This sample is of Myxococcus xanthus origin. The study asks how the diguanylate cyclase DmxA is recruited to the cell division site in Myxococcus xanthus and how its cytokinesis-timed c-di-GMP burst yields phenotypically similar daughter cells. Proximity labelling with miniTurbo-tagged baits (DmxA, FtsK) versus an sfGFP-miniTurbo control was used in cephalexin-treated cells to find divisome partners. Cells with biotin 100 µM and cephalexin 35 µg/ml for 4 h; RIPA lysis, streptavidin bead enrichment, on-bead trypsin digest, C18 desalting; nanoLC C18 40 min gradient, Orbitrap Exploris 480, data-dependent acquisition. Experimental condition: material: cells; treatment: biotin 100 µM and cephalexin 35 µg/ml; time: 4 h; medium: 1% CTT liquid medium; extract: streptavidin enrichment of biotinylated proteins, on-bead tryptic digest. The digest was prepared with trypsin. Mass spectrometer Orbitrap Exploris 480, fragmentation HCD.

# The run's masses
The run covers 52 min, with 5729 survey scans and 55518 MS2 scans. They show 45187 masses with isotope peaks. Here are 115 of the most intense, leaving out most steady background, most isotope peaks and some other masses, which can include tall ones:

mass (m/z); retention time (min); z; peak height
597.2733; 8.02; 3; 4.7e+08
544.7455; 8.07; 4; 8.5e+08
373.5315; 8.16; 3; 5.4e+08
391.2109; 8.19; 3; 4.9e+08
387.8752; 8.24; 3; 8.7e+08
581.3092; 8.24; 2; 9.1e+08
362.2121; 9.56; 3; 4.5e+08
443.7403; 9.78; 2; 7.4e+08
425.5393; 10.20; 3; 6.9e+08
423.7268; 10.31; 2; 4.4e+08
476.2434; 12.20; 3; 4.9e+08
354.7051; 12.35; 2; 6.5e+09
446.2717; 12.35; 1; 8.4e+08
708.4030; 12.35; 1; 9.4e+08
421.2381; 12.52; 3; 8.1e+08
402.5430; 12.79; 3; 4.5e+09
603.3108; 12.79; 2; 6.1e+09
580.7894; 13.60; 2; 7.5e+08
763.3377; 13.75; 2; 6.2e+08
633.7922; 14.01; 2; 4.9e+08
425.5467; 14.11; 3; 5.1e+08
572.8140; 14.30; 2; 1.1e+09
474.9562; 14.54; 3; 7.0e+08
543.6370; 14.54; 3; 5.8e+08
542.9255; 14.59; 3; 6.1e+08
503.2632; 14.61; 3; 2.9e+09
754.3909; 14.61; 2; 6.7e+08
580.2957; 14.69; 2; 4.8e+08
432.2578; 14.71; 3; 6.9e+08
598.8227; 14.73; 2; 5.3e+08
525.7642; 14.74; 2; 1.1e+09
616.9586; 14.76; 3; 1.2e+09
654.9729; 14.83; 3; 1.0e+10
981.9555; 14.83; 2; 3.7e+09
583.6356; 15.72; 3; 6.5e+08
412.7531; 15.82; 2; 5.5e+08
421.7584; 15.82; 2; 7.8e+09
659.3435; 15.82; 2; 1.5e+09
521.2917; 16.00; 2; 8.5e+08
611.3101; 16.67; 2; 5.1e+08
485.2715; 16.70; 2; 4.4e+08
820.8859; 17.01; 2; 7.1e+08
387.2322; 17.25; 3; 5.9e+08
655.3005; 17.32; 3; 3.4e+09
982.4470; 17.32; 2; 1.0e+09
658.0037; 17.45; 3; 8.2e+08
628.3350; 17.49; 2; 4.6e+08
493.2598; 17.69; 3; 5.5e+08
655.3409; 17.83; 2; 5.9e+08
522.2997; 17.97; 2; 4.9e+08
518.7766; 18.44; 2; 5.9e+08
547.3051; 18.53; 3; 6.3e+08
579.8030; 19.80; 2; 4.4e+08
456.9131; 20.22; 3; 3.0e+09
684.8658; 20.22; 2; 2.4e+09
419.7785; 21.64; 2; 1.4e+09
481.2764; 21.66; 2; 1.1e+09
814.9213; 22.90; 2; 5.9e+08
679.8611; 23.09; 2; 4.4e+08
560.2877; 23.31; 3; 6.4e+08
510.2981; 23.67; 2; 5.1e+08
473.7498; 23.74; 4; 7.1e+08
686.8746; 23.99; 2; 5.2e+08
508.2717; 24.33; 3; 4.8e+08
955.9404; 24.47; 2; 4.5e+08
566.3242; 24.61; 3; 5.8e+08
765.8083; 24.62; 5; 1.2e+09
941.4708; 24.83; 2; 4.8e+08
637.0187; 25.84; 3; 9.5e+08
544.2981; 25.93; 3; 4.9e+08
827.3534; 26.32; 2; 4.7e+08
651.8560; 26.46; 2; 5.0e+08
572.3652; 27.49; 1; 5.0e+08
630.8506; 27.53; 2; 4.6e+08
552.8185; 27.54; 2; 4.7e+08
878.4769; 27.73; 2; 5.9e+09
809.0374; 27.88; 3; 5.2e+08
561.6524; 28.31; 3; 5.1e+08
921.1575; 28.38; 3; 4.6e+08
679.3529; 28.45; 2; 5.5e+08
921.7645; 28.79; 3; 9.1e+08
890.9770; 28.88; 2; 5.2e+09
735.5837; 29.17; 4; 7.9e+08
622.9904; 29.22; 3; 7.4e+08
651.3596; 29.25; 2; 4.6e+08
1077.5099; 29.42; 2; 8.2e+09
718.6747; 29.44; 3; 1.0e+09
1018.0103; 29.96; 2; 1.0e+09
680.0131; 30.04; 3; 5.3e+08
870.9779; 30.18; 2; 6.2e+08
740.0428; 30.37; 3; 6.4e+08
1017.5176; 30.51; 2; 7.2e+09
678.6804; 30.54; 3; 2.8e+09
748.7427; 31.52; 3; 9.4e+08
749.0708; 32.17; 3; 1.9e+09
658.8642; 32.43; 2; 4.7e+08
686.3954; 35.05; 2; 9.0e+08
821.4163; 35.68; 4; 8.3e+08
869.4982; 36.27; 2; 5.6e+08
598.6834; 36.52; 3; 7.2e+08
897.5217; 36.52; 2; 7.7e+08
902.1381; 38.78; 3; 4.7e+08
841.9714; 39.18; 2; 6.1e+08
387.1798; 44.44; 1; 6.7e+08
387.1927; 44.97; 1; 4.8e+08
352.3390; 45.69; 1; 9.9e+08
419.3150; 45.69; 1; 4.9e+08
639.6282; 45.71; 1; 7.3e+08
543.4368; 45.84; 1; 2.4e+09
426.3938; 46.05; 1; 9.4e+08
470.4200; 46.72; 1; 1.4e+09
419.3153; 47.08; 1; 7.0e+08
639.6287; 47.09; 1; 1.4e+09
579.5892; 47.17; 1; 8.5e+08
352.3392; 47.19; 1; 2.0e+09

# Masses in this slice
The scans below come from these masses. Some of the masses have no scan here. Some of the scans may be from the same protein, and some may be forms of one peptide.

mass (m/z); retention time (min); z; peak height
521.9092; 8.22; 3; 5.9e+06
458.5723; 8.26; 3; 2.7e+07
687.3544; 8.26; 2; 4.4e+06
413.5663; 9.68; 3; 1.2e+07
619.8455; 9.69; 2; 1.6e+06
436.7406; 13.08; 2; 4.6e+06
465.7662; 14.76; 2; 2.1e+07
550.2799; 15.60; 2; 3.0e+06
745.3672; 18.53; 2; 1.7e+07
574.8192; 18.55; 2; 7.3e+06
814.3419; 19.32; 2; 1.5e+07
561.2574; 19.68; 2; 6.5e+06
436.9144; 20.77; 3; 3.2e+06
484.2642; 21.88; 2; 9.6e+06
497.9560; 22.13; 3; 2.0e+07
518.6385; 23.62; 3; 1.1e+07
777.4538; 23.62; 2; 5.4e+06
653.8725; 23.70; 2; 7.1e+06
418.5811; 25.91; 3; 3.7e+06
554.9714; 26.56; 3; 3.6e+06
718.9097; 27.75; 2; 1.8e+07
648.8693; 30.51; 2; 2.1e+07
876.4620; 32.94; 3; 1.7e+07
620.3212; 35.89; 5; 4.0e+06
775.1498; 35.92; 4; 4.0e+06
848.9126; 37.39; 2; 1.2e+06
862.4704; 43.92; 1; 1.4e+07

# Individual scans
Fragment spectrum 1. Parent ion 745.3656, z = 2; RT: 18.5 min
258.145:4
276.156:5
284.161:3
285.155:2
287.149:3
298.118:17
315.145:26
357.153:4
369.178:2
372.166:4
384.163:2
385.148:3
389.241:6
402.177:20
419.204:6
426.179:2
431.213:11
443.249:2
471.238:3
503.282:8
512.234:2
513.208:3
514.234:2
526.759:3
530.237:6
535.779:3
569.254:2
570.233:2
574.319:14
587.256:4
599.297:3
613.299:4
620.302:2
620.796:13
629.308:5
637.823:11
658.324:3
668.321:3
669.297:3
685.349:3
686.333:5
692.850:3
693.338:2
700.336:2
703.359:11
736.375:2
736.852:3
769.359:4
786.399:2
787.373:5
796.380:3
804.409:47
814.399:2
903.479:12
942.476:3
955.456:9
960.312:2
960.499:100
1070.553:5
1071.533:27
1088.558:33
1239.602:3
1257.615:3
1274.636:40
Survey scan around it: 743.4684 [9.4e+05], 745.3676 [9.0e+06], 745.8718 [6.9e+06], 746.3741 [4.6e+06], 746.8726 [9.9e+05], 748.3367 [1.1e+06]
Rank 1: SQWQGVTEANLEK, probability 0.99
Matched peaks: {"258.145": "y2-H2O", "276.156": "y2", "285.155": "QGV internal", "287.149": "QW-CO internal", "315.145": "QW internal", "372.166": "WQG internal", "384.163": "b3-H2O", "385.148": "b3-NH3", "389.241": "y3", "402.177": "b3", "471.238": "WQGV internal", "503.282": "y4", "513.208": "b4-NH3", "530.237": "b4", "535.779": "y10-H2O 2+", "570.233": "b5-NH3", "574.319": "y5", "587.256": "b5", "629.308": "y11-NH3 2+", "637.823": "y11 2+", "668.321": "b6-H2O", "669.297": "b6-NH3", "685.349": "y6-H2O", "692.850": "y12-H2O 2+", "693.338": "y12-NH3 2+", "703.359": "y6", "736.852": "precursor-NH3 2+", "769.359": "b7-H2O", "786.399": "y7-H2O", "787.373": "b7", "804.409": "y7", "903.479": "y8", "960.499": "y9", "1070.553": "y10-H2O", "1071.533": "y10-NH3", "1088.558": "y10", "1257.615": "y11-NH3", "1274.636": "y11"}

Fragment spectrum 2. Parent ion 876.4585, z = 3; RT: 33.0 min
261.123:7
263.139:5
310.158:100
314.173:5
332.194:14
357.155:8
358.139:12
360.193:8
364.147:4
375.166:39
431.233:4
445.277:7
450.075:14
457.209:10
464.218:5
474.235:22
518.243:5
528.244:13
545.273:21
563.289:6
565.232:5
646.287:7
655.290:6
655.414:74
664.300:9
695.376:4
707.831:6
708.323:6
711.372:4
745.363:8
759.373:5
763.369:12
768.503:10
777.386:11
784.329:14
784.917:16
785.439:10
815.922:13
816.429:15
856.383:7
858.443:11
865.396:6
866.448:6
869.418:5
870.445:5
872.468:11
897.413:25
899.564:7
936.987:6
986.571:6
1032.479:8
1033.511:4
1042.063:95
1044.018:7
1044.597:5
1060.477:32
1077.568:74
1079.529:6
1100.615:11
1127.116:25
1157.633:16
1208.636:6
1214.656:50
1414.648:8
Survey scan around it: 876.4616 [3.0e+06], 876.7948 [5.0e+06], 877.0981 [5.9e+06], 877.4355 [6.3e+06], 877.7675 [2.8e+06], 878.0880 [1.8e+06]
Rank 1: NPYVAPIELPLPTEEERLEYVR, probability 0.90
Matched peaks: {"357.155": "b3-H2O", "358.139": "b3-NH3", "360.193": "PYV internal", "375.166": "b3", "457.209": "b4-NH3", "474.235": "b4", "528.244": "b5-NH3", "545.273": "b5", "815.922": "y13 2+", "816.429": "y13 2+ isotope", "866.448": "b8-H2O", "870.445": "precursor-H2O 3+", "872.468": "y14 2+", "936.987": "y15 2+", "1042.063": "y17 2+", "1077.568": "y18 2+", "1127.116": "y19 2+", "1208.636": "y20 2+"}

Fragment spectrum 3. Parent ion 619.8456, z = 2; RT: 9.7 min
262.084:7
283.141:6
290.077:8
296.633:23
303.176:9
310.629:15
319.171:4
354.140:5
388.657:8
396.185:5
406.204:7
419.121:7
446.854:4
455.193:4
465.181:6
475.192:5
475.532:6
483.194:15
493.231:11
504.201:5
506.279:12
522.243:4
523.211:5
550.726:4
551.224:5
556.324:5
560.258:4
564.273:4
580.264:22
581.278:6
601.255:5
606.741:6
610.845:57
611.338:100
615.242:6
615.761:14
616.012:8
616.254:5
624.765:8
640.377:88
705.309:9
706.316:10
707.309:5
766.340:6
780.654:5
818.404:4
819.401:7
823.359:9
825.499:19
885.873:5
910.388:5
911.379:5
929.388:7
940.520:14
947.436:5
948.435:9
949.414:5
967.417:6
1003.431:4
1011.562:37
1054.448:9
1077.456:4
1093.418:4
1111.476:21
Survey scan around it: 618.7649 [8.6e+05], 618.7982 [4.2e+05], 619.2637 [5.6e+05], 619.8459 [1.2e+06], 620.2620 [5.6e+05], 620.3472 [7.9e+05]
Rank 1: QVADGKPGPITR, probability 0.90
Matched peaks: {"396.185": "b4-H2O", "506.279": "y10 2+", "610.845": "precursor-H2O 2+", "611.338": "precursor-NH3 2+", "640.377": "y6", "825.499": "y8", "940.520": "y9", "1011.562": "y10"}
Probably mixed in: HGSGSGHSSSYGQHGSGSGWSSSSGR (4+), giving y3 319.171, y4 406.204, b6 483.194, y6 580.264, y10 967.417, y11 1054.448, y12 1111.476

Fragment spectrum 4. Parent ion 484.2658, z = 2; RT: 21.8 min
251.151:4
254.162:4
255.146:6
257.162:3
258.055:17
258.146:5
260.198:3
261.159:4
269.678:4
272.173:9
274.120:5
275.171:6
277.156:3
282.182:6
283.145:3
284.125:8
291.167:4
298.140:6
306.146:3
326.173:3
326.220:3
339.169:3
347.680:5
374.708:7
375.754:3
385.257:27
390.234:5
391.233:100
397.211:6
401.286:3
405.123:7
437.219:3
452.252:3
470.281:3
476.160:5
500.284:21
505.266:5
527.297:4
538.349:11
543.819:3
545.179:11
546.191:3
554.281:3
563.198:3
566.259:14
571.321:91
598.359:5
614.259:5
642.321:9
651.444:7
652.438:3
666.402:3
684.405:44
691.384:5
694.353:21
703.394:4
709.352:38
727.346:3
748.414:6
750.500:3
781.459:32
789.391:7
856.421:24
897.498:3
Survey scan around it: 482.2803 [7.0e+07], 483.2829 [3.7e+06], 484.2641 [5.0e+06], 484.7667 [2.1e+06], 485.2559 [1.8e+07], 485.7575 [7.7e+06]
Rank 1: ADPLADLPR, probability 0.99
Matched peaks: {"254.162": "y2-H2O", "255.146": "y2-NH3", "272.173": "y2", "277.156": "y5-H2O 2+", "282.182": "PLA internal", "284.125": "b3", "326.173": "DPL internal", "385.257": "y3", "391.233": "y7 2+", "397.211": "b4", "500.284": "y4", "571.321": "y5", "666.402": "y6-H2O", "684.405": "y6", "781.459": "y7"}

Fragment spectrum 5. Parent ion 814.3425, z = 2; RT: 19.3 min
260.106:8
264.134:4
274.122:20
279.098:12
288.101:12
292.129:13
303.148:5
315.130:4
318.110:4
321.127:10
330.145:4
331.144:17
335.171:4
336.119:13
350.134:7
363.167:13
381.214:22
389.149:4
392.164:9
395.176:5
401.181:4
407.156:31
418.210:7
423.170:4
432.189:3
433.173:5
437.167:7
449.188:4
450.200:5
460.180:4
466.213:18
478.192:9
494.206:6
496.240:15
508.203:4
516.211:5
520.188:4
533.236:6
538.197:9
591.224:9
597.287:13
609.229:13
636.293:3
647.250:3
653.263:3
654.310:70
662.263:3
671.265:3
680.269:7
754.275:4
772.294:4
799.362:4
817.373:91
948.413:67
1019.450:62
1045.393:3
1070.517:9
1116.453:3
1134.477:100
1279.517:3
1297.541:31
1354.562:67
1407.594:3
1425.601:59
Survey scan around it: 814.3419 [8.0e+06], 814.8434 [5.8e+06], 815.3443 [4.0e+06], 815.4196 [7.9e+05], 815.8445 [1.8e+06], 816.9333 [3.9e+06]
Rank 1: AMAGYDAMYGTDYAK, probability 0.99
Matched peaks: {"260.106": "MAG internal", "274.122": "b3", "279.098": "YD internal", "292.129": "AGY internal", "303.148": "a4", "318.110": "DAM internal", "331.144": "b4", "336.119": "GYD internal", "350.134": "YDA internal", "381.214": "y3", "407.156": "AGYD internal", "423.170": "MAGY internal", "437.167": "YGTD internal", "466.213": "a5", "494.206": "b5", "496.240": "y4", "591.224": "b6-H2O", "597.287": "y5", "609.229": "b6", "636.293": "y6-H2O", "654.310": "y6", "662.263": "b7-H2O", "680.269": "b7", "799.362": "y7-H2O", "817.373": "y7", "948.413": "y8", "1019.450": "y9", "1134.477": "y10", "1297.541": "y11", "1354.562": "y12", "1407.594": "y13-H2O", "1425.601": "y13"}

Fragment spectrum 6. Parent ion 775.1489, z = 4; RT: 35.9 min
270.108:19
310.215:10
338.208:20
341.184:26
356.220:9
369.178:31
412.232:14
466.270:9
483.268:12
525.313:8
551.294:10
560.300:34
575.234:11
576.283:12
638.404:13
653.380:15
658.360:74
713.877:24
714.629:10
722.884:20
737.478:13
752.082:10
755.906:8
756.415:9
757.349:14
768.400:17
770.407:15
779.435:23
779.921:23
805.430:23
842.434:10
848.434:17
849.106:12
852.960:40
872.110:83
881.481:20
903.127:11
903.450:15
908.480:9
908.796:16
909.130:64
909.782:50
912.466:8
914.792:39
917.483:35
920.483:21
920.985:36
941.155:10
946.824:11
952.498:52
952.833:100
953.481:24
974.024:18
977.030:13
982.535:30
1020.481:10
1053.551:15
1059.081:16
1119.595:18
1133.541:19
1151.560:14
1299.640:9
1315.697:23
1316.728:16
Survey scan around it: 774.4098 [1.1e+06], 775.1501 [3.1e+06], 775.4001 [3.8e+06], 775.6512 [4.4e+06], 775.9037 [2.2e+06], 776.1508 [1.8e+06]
Rank 1: EIIQAEC(+57.02)HGLLEFIEPVHTLDAVAGHAK, probability 0.99
Matched peaks: {"338.208": "b3-H2O", "356.220": "b3", "412.232": "y4", "466.270": "b4-H2O", "483.268": "y5", "551.294": "y11-H2O 2+", "560.300": "y11 2+", "576.283": "b10 2+", "653.380": "y7", "658.360": "y13 2+", "713.877": "y14-H2O 2+", "722.884": "y14 2+", "752.082": "y21 3+", "768.400": "y8", "779.435": "y15 2+", "805.430": "y22 3+", "848.434": "y23 3+", "852.960": "y16 2+", "872.110": "y24 3+", "881.481": "y9", "908.480": "y17-H2O 2+", "914.792": "y25 3+", "917.483": "y17 2+", "952.498": "y26 3+", "952.833": "y26 3+ isotope", "974.024": "y18 2+", "982.535": "y10", "1059.081": "y20 2+", "1119.595": "y11", "1133.541": "b10-H2O", "1151.560": "b10", "1299.640": "b23-NH3 2+", "1315.697": "y13"}

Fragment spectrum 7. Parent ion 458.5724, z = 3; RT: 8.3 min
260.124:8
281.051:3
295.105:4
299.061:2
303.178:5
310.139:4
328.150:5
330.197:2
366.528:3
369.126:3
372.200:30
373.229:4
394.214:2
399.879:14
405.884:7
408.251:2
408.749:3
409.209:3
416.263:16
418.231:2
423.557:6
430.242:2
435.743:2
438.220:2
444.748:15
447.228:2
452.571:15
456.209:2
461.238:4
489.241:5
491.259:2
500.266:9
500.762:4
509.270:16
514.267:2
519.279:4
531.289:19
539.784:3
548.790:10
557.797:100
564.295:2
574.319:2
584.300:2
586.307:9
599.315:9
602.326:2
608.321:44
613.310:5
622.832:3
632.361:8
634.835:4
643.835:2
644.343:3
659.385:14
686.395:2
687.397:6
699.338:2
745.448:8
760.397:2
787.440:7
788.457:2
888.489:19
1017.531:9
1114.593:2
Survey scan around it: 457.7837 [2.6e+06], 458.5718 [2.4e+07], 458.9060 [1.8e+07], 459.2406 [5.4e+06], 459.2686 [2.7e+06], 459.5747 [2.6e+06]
Rank 1: SATPETQKDLQR, probability 0.99
Matched peaks: {"260.124": "b3", "303.178": "y2", "310.139": "TPE-H2O internal", "328.150": "TPE internal", "330.197": "y5 2+", "372.200": "y9 3+", "405.884": "y10 3+", "416.263": "y3", "435.743": "y7-H2O 2+", "444.748": "y7 2+", "452.571": "precursor-H2O 3+", "456.209": "PETQ internal", "500.266": "y8-H2O 2+", "500.762": "y8-NH3 2+", "509.270": "y8 2+", "514.267": "y4-NH3", "531.289": "y4", "548.790": "y9-H2O 2+", "557.797": "y9 2+", "599.315": "y10-H2O 2+", "608.321": "y10 2+", "634.835": "y11-H2O 2+", "643.835": "y11 2+", "644.343": "y11 2+ isotope", "659.385": "y5", "787.440": "y6", "888.489": "y7", "1017.531": "y8", "1114.593": "y9"}

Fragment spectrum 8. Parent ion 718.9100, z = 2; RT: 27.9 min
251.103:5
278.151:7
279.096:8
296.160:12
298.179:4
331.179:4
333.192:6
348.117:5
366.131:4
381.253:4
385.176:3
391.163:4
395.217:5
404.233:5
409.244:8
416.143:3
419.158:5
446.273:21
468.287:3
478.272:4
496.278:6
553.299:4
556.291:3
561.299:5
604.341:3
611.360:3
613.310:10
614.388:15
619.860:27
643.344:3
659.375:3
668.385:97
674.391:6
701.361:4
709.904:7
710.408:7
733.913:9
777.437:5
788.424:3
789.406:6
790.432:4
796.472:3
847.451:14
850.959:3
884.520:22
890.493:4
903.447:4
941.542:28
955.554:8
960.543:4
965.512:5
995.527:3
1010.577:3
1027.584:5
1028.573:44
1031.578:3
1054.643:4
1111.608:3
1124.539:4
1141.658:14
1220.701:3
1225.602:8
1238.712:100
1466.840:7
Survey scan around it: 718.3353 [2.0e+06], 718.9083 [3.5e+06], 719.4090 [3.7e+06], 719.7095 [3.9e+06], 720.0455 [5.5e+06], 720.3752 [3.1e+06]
Rank 1: TPPLSGPILDGITR, probability 0.99
Matched peaks: {"278.151": "b3-H2O", "296.160": "b3", "298.179": "PLS internal", "381.253": "a4", "409.244": "b4", "446.273": "y4", "496.278": "b5", "553.299": "b6", "561.299": "y5", "619.860": "y12 2+", "659.375": "y13-H2O 2+", "668.385": "y13 2+", "709.904": "precursor-H2O 2+", "710.408": "precursor-H2O 2+ isotope", "884.520": "y8", "941.542": "y9", "1028.573": "y10", "1141.658": "y11", "1220.701": "y12-H2O", "1238.712": "y12"}

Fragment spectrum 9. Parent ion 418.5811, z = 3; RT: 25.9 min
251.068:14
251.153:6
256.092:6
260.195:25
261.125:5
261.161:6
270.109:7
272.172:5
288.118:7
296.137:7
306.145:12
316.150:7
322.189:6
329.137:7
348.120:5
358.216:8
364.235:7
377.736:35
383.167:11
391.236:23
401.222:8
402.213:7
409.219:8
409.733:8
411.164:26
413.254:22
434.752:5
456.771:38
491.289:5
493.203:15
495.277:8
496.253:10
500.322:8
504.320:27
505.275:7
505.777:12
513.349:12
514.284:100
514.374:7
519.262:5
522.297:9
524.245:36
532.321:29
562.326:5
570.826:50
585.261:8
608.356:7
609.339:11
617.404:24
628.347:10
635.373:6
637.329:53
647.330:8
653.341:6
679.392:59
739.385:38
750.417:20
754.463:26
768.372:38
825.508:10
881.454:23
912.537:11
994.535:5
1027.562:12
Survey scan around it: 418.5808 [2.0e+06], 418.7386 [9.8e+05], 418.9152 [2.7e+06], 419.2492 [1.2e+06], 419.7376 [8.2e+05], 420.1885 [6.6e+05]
Rank 1: LLDSAHIIMLK, probability 0.99
Matched peaks: {"260.195": "y2", "296.137": "SAH internal", "316.150": "LDS internal", "322.189": "AHI internal", "358.216": "IIM internal", "364.235": "HII internal", "377.736": "y6 2+", "391.236": "y3", "409.219": "SAHI internal", "411.164": "DSAH internal", "413.254": "y7 2+", "456.771": "y8 2+", "495.277": "HIIM internal", "504.320": "y4", "505.275": "y9-H2O 2+", "514.284": "y9 2+", "570.826": "y10 2+", "609.339": "a6", "617.404": "y5", "637.329": "b6", "750.417": "b7", "754.463": "y6", "825.508": "y7", "912.537": "y8", "994.535": "b9", "1027.562": "y9"}

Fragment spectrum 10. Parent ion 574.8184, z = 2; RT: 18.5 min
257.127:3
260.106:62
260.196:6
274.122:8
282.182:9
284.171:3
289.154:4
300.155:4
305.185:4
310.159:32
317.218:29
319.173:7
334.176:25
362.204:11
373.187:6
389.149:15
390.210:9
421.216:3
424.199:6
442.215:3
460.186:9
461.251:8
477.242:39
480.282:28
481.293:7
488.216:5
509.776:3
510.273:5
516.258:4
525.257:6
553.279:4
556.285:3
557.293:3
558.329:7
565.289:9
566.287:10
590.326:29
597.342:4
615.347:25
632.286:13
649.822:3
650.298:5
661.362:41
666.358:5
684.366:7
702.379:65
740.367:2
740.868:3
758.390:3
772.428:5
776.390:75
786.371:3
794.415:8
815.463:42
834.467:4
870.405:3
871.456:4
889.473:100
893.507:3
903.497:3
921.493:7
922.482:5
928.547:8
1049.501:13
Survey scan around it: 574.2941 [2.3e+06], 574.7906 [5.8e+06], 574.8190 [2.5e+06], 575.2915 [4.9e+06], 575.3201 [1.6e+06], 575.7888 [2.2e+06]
Rank 1: GYLLSGPVGTGK, probability 0.80; GYIISGPVGTGK, probability 0.15
I/L variants: identical fragment masses.
Matched peaks, assuming the first: {"305.185": "y3", "334.176": "b3", "362.204": "y4", "558.329": "y6", "597.342": "y7-H2O", "615.347": "y7", "684.366": "y8-H2O", "702.379": "y8", "815.463": "y9", "928.547": "y10"}
Probably mixed in: VC(+57.02)LDALSASGR (2+), giving b2 260.106, y3 319.173, y4 390.210, y5 477.242, b4 488.216, y6 590.326, y7 661.362, y8 776.390, y9 889.473, y10 1049.501

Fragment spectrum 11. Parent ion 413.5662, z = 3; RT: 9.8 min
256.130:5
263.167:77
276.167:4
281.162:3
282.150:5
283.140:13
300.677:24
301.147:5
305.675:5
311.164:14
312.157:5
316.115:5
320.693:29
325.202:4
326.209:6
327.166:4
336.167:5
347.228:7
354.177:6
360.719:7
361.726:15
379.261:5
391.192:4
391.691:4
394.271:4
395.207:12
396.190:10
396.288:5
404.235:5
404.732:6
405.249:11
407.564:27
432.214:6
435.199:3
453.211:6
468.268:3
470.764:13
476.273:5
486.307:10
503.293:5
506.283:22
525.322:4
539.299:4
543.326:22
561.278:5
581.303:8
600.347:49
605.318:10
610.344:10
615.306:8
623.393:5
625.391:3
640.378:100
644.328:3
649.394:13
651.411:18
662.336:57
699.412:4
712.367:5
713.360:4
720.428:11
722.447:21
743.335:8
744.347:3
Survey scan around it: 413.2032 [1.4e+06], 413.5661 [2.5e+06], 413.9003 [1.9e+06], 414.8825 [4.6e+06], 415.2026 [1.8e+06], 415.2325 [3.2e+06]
Rank 1: QVADGKPGPITR, probability 0.99
Matched peaks: {"276.167": "y2", "281.162": "b3-H2O", "320.693": "y6 2+", "396.190": "b4-H2O", "407.564": "precursor-H2O 3+", "453.211": "b5-H2O", "470.764": "y9 2+", "486.307": "y4", "506.283": "y10 2+", "543.326": "y5", "581.303": "b6-H2O", "640.378": "y6"}
Probably mixed in: YGEELSK (2+), giving y3 347.228, y4 476.273, y5 605.318, y6 662.336

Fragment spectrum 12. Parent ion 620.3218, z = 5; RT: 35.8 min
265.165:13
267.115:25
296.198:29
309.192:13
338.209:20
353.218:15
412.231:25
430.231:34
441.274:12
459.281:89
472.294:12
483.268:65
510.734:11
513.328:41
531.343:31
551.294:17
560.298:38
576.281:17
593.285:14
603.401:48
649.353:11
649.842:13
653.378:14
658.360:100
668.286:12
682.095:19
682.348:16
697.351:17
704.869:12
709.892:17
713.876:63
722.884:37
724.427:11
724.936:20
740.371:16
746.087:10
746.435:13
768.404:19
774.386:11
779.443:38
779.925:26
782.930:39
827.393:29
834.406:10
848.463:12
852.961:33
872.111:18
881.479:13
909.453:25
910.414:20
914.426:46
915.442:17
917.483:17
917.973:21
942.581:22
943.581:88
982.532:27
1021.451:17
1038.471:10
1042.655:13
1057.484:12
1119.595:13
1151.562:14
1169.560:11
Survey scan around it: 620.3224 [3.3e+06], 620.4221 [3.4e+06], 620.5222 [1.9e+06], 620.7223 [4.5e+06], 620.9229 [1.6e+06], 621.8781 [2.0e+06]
The same neutral mass as scan 6, at another charge and at about the same time. Recurring here: that scan's y10, y11, y11 2+, y13 2+, y14 2+, y16 2+, y17 2+ and y24 3+.
Rank 1: EIIQAEC(+57.02)HGLLEFIEPVHTLDAVAGHAK, probability 0.99
Matched peaks: {"338.209": "b3-H2O", "412.231": "y4", "483.268": "y5", "510.734": "b9-H2O 2+", "551.294": "y11-H2O 2+", "560.298": "y11 2+", "576.281": "b10 2+", "649.353": "y13-H2O 2+", "649.842": "y13-NH3 2+", "653.378": "y7", "658.360": "y13 2+", "697.351": "b12 2+", "713.876": "y14-H2O 2+", "722.884": "y14 2+", "768.404": "y8", "852.961": "y16 2+", "872.111": "y24 3+", "881.479": "y9", "917.483": "y17 2+", "982.532": "y10", "1021.451": "b9-NH3", "1038.471": "b9", "1119.595": "y11", "1151.562": "b10"}

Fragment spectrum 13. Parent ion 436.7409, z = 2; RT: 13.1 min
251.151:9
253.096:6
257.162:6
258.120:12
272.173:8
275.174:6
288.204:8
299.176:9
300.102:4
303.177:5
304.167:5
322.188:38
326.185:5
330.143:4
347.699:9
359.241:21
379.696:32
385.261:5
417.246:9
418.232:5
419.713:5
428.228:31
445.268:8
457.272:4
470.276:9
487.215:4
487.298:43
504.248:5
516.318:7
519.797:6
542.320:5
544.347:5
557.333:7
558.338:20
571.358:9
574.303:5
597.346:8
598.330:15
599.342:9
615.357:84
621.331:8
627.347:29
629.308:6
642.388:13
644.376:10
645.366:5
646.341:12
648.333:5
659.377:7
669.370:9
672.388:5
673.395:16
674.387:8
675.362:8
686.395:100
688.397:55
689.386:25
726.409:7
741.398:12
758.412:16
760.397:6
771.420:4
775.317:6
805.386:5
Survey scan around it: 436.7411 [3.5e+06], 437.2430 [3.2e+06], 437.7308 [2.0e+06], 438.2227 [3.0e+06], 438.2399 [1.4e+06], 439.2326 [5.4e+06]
Rank 1: WAQQLAR, probability 0.98
Matched peaks: {"359.241": "y3", "428.228": "precursor-NH3 2+", "470.276": "y4-NH3", "487.298": "y4", "598.330": "y5-NH3", "615.357": "y5", "669.370": "y6-NH3", "686.395": "y6"}

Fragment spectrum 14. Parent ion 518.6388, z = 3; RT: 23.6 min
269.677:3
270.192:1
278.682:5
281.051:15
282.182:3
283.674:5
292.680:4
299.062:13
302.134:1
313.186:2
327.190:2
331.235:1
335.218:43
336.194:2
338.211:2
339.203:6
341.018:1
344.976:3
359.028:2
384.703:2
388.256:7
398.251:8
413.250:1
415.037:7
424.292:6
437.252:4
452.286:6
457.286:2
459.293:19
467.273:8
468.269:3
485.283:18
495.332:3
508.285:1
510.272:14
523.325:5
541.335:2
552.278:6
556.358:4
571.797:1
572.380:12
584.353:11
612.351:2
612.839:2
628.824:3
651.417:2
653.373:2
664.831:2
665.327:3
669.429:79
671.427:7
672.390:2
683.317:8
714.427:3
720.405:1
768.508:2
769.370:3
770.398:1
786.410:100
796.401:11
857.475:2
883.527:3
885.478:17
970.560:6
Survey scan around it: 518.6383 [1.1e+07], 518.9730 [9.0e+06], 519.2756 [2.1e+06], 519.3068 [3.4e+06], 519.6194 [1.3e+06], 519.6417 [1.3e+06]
Rank 1: RLQSVSDVPLAGLAK, probability 0.99
Matched peaks: {"270.192": "b2", "282.182": "PLA internal", "283.674": "b5-H2O 2+", "292.680": "b5 2+", "302.134": "VSD internal", "313.186": "AGLA internal", "327.190": "b6-H2O 2+", "331.235": "y3", "335.218": "y7 2+", "336.194": "b6 2+", "339.203": "PLAG internal", "384.703": "b7-H2O 2+", "388.256": "y4", "398.251": "b3", "452.286": "PLAGL internal", "457.286": "a4", "459.293": "y5", "467.273": "b4-H2O", "485.283": "b4", "523.325": "PLAGLA internal", "556.358": "a5", "572.380": "y6", "584.353": "b5", "653.373": "b6-H2O", "669.429": "y7", "786.410": "b7", "883.527": "y9", "885.478": "b8", "970.560": "y10"}

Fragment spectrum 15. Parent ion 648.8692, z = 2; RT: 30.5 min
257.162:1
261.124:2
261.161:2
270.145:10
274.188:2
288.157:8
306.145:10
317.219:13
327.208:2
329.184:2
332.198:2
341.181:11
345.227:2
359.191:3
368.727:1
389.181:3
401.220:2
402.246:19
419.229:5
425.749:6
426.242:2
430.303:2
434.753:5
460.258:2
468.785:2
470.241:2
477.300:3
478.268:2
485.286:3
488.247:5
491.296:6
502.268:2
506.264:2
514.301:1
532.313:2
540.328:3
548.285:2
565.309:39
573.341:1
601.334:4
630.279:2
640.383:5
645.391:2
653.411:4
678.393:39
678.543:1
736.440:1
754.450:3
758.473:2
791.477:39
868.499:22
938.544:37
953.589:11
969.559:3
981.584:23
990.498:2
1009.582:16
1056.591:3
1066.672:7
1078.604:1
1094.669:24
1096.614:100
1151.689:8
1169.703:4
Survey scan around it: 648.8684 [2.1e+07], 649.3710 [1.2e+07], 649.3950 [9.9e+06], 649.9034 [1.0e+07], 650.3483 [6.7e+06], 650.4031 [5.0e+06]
Rank 1: TVSAFLLYGAVR, probability 0.99
Matched peaks: {"257.162": "y2-NH3", "261.161": "FL internal", "270.145": "b3-H2O", "274.188": "y2", "288.157": "b3", "306.145": "SAF internal", "332.198": "AFL internal", "341.181": "b4-H2O", "345.227": "y3", "359.191": "b4", "402.246": "y4", "419.229": "SAFL internal", "478.268": "a5", "488.247": "b5-H2O", "506.264": "b5", "548.285": "y5-NH3", "565.309": "y5", "601.334": "b6-H2O", "678.393": "y6", "791.477": "y7", "938.544": "y8", "1009.582": "y9", "1078.604": "y10-H2O", "1096.614": "y10"}
Probably mixed in: GRLNVLTNILGK (2+), giving y3 317.219, y4 430.303, b5 540.328, y6 645.391, b6 653.411, y7 758.473, b8 868.499, b9 981.584, b10 1094.669, b11 1151.689

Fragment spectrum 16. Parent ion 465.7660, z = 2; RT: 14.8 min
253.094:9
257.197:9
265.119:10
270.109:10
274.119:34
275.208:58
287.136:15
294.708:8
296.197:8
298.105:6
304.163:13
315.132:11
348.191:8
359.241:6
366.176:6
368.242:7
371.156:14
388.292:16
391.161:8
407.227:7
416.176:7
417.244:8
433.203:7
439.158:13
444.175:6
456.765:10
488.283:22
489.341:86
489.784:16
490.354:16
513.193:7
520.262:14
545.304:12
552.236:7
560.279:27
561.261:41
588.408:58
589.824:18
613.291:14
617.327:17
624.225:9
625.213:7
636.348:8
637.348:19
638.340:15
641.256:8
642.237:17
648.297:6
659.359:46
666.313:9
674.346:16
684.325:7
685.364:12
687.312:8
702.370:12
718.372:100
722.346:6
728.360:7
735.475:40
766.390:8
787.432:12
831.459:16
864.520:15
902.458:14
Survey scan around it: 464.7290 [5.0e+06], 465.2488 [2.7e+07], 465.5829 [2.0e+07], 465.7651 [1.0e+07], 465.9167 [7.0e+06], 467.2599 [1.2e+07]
Rank 1: VLTEALER, probability 0.99
Matched peaks: {"287.136": "y2-NH3", "296.197": "b3-H2O", "304.163": "y2", "407.227": "y7-H2O 2+", "417.244": "y3", "456.765": "precursor-H2O 2+", "488.283": "y4", "617.327": "y5", "718.372": "y6", "831.459": "y7"}
Probably mixed in: TNAENEFVTIKK (3+), giving y2 275.208, y3 388.292, b4 416.176, y4 489.341, y5 588.408, y6 735.475, y7 864.520

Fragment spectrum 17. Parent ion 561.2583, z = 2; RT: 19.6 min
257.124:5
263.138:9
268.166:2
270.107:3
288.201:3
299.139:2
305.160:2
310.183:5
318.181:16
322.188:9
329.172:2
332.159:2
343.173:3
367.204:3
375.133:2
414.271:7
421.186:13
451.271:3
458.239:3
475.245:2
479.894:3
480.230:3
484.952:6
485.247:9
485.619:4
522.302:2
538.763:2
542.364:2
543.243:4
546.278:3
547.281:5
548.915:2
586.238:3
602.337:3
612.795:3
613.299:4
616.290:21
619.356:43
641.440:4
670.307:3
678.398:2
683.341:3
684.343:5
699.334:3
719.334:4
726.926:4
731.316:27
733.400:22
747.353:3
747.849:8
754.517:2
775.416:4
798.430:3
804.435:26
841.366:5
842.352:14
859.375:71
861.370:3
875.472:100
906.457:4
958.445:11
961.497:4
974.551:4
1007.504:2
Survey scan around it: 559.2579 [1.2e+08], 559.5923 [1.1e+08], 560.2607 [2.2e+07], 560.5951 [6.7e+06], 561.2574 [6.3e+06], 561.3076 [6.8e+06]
Rank 1: YVQDMYFR, probability 0.99
Matched peaks: {"263.138": "b2", "305.160": "y2-NH3", "322.188": "y2", "375.133": "QDM internal", "421.186": "y6-H2O 2+", "485.247": "y3", "616.290": "y4", "731.316": "y5", "841.366": "y6-H2O", "842.352": "y6-NH3", "859.375": "y6", "958.445": "y7"}
Probably mixed in: FVAANPAYLR (2+), giving y2 288.201, b3 318.181, y4 522.302, y5 619.356, y6 733.400, y7 804.435, y8 875.472

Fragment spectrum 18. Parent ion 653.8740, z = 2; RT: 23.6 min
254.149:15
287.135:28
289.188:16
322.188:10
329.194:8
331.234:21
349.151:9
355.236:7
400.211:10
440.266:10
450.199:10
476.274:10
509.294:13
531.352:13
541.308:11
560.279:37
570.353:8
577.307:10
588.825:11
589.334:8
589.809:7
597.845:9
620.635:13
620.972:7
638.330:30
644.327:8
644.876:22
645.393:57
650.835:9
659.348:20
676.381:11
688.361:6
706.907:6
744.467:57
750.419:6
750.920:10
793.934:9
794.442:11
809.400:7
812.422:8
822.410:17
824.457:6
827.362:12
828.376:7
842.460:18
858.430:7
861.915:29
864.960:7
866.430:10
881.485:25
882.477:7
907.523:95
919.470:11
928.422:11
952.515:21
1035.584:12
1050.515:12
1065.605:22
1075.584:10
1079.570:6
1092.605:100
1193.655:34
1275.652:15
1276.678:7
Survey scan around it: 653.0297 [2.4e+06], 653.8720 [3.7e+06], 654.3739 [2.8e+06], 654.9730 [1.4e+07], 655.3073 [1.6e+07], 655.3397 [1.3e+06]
Rank 1: ITGQYVNSILAK, probability 0.99
Matched peaks: {"254.149": "b3-H2O", "287.135": "TGQ internal", "331.234": "y3", "349.151": "GQY internal", "450.199": "TGQY internal", "509.294": "y9-H2O 2+", "531.352": "y5", "645.393": "y6", "744.467": "y7", "907.523": "y8", "1035.584": "y9", "1075.584": "y10-NH3", "1092.605": "y10", "1193.655": "y11"}

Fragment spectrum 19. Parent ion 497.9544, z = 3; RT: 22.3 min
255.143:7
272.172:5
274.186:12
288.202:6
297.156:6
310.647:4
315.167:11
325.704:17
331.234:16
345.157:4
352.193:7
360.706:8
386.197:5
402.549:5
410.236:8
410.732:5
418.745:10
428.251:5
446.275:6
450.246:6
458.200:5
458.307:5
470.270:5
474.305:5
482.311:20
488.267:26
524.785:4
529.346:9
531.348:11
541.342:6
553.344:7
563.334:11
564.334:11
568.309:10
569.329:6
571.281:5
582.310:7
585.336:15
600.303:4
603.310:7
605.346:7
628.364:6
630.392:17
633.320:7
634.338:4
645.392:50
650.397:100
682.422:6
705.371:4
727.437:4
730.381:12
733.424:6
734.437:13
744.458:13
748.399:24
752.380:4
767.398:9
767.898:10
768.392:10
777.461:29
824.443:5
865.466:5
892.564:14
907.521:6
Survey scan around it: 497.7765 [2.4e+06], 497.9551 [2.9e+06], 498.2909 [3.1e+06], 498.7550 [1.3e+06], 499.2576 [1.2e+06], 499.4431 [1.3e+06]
Against scan 18, the neutral mass is about 185.11 Da heavier. The peaks in common include that scan's y3, y5, y6, y7 and y8.
Rank 1: GKITGQYVNSILAK, probability 0.90
Matched peaks: {"297.156": "NSI-H2O internal", "315.167": "NSI internal", "331.234": "y3", "428.251": "NSIL internal", "531.348": "y5", "568.309": "b6-NH3", "585.336": "b6", "628.364": "y6-NH3", "645.392": "y6", "727.437": "y7-NH3", "730.381": "b7-H2O", "744.458": "y7", "748.399": "b7", "907.521": "y8"}

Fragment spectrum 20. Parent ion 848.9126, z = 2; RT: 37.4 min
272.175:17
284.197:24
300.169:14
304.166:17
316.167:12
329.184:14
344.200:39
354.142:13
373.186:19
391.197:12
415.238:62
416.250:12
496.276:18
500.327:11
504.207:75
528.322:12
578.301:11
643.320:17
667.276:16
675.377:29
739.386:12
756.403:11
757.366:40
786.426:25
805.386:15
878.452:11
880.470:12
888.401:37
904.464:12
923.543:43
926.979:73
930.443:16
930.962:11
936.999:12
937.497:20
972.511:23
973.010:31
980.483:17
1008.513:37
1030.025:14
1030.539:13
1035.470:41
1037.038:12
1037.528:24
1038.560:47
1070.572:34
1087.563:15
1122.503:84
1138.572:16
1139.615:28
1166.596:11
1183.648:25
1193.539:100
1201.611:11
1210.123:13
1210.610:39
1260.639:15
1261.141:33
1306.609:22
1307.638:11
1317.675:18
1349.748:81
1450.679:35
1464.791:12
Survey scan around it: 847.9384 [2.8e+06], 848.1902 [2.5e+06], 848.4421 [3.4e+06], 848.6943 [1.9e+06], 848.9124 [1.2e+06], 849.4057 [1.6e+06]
Rank 1: VFGSIASFMGNTFYR, probability 0.99
Matched peaks: {"304.166": "b3", "329.184": "GSIA internal", "373.186": "b4-H2O", "391.197": "b4", "757.366": "y6", "888.401": "y7", "1035.470": "y8", "1122.503": "y9", "1193.539": "y10", "1450.679": "y13"}

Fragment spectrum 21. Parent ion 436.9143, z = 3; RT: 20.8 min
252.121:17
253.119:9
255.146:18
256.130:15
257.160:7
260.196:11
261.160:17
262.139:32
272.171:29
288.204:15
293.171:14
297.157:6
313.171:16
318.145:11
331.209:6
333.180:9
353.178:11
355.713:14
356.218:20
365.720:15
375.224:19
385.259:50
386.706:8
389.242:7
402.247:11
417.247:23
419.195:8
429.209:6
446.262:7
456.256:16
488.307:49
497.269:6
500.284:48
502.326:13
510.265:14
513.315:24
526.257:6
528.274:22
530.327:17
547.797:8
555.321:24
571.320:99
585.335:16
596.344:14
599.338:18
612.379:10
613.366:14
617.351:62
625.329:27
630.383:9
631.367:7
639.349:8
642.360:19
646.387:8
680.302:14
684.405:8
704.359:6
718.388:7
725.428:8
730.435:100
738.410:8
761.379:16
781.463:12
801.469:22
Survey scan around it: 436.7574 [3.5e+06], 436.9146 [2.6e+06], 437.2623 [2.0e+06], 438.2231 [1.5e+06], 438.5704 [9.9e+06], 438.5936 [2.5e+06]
Compared with scan 4, the neutral mass is about 341.20 Da heavier. The peaks in common include scan 4's y2, y3, y4, y5, y6 and y7. Moved by the same mass: scan 4's b3 to 625.329 (b6 here), b4 to 738.410 (b7 here).
Rank 1: VNKADPLADLPR, probability 0.99
Matched peaks: {"255.146": "y2-NH3", "256.130": "b5-NH3 2+", "272.171": "y2", "313.171": "b6 2+", "385.259": "y3", "429.209": "NKAD internal", "500.284": "y4", "510.265": "b5-H2O", "528.274": "b5", "571.320": "y5", "625.329": "b6", "684.405": "y6", "738.410": "b7", "781.463": "y7"}

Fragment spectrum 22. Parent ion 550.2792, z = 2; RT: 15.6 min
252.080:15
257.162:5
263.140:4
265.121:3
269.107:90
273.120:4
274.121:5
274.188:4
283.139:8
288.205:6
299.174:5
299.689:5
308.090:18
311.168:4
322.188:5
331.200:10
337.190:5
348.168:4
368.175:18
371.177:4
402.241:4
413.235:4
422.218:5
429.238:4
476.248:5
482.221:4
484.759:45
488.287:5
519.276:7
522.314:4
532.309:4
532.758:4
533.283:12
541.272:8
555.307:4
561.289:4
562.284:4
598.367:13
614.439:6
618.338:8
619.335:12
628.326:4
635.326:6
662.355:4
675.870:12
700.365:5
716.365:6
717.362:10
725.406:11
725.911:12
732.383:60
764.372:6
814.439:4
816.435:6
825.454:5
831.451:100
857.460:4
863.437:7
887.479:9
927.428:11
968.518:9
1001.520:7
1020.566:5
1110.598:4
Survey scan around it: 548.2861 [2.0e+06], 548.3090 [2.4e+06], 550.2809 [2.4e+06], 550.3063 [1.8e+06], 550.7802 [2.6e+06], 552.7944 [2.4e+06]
Rank 1: MHVNVNMVR, probability 0.99
Matched peaks: {"257.162": "y2-NH3", "269.107": "b2", "274.188": "y2", "348.168": "b6 2+", "368.175": "b3", "476.248": "y8-NH3 2+", "482.221": "b4", "484.759": "y8 2+", "519.276": "y4", "541.272": "precursor-H2O 2+", "618.338": "y5", "732.383": "y6", "831.451": "y7", "968.518": "y8"}

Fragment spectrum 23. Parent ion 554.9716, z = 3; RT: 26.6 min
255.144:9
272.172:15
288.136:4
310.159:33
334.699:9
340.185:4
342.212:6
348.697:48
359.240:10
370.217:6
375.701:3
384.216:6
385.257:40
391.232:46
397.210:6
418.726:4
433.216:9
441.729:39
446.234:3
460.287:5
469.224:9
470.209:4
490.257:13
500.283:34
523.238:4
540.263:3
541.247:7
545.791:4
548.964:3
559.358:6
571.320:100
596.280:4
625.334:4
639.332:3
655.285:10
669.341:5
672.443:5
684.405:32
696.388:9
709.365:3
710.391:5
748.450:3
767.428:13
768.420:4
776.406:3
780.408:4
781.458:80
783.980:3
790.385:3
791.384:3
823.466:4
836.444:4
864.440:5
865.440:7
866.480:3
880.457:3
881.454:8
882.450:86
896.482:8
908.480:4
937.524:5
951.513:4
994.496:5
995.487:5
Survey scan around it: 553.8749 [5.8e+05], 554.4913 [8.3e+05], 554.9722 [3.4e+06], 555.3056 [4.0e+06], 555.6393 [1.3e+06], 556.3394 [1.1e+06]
Compared with scan 21, this peptide measures about 354.17 Da heavier. Shared peaks include scan 21's y2, y3, y4, y5, y6 and y7. Shifted by that mass, divided by the ion's charge: that scan's b5 to 882.450 (b6 here), b6 2+ to 490.257 (b7 2+ here).
Rank 1: KVNK(+226.08)ADPLADLPR, probability 0.80; K(+226.08)VNKADPLADLPR, probability 0.05
Same sequence; the site is what is uncertain.
Matched peaks, assuming the first: {"255.144": "y2-NH3", "272.172": "y2", "340.185": "b4-NH3 2+", "342.212": "b3", "348.697": "b4 2+", "375.701": "b5-NH3 2+", "384.216": "b5 2+", "385.257": "y3", "391.232": "y7 2+", "397.210": "ADPL internal", "433.216": "b6-NH3 2+", "441.729": "b6 2+", "469.224": "NK(+226.08) internal", "490.257": "b7 2+", "500.283": "y4", "540.263": "NK(+226.08)A internal", "541.247": "K(+226.08)AD internal", "548.964": "precursor-H2O 3+", "571.320": "y5", "639.332": "VNK(+226.08)A internal", "655.285": "NK(+226.08)AD internal", "684.405": "y6", "696.388": "b4", "709.365": "y11-H2O 2+", "767.428": "b5", "781.458": "y7", "864.440": "b6-H2O", "882.450": "b6", "896.482": "y8"}

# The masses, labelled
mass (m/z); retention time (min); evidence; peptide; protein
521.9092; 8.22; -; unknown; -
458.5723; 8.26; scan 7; SATPETQKDLQR; Uncharacterized AAA domain-containing protein ycf46 (Q1D0J0)
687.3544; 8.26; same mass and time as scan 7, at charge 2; SATPETQKDLQR; Uncharacterized AAA domain-containing protein ycf46 (Q1D0J0)
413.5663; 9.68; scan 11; QVADGKPGPITR; ilvE
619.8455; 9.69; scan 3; QVADGKPGPITR; ilvE
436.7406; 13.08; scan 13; WAQQLAR; Uncharacterized AAA domain-containing protein ycf46 (Q1D0J0)
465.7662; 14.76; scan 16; VLTEALER; Uncharacterized AAA domain-containing protein ycf46 (Q1D0J0)
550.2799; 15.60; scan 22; MHVNVNMVR; ilvE
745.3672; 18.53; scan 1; SQWQGVTEANLEK; Uncharacterized AAA domain-containing protein ycf46 (Q1D0J0)
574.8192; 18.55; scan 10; GYLLSGPVGTGK (I or L uncertain); Uncharacterized AAA domain-containing protein ycf46 (Q1D0J0)
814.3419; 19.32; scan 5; AMAGYDAMYGTDYAK; Uncharacterized AAA domain-containing protein ycf46 (Q1D0J0)
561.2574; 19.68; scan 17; YVQDMYFR; ilvE
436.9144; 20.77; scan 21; VNKADPLADLPR; Uncharacterized AAA domain-containing protein ycf46 (Q1D0J0)
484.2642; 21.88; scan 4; ADPLADLPR; Uncharacterized AAA domain-containing protein ycf46 (Q1D0J0)
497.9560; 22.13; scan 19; GKITGQYVNSILAK; ilvE
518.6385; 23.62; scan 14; RLQSVSDVPLAGLAK; Uncharacterized AAA domain-containing protein ycf46 (Q1D0J0)
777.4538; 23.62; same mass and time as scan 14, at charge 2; RLQSVSDVPLAGLAK; Uncharacterized AAA domain-containing protein ycf46 (Q1D0J0)
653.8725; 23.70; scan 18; ITGQYVNSILAK; ilvE
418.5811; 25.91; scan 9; LLDSAHIIMLK; ilvE
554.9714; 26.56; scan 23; KVNK(+226.08)ADPLADLPR (site uncertain); Uncharacterized AAA domain-containing protein ycf46 (Q1D0J0)
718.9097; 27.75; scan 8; TPPLSGPILDGITR; ilvE
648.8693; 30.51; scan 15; TVSAFLLYGAVR; Uncharacterized AAA domain-containing protein ycf46 (Q1D0J0)
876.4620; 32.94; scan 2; NPYVAPIELPLPTEEERLEYVR; Uncharacterized AAA domain-containing protein ycf46 (Q1D0J0)
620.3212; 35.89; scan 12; EIIQAEC(+57.02)HGLLEFIEPVHTLDAVAGHAK; Uncharacterized AAA domain-containing protein ycf46 (Q1D0J0)
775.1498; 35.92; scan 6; EIIQAEC(+57.02)HGLLEFIEPVHTLDAVAGHAK; Uncharacterized AAA domain-containing protein ycf46 (Q1D0J0)
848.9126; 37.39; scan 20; VFGSIASFMGNTFYR; Uncharacterized AAA domain-containing protein ycf46 (Q1D0J0)
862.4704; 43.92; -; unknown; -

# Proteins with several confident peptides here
- Scans 1, 2, 4, 5, 6, 7, 10, 12, 13, 14, 15, 16, 20, 21 and 23: 14 peptides of Uncharacterized AAA domain-containing protein ycf46 (MXAN_5695, Q1D0J0). These scans cover residues 6-25, 31-42, 85-111, 201-222, 229-243, 256-263, 278-305, 328-339, 362-374 and 411-425 of its 585 residues.
- Scans 3, 8, 9, 11, 17, 18, 19 and 22: 7 peptides of Branched-chain-amino-acid aminotransferase (ilvE, A0AAE6KSD9). These scans cover residues 67-77, 157-179, 218-231 and 280-299 of its 315 residues.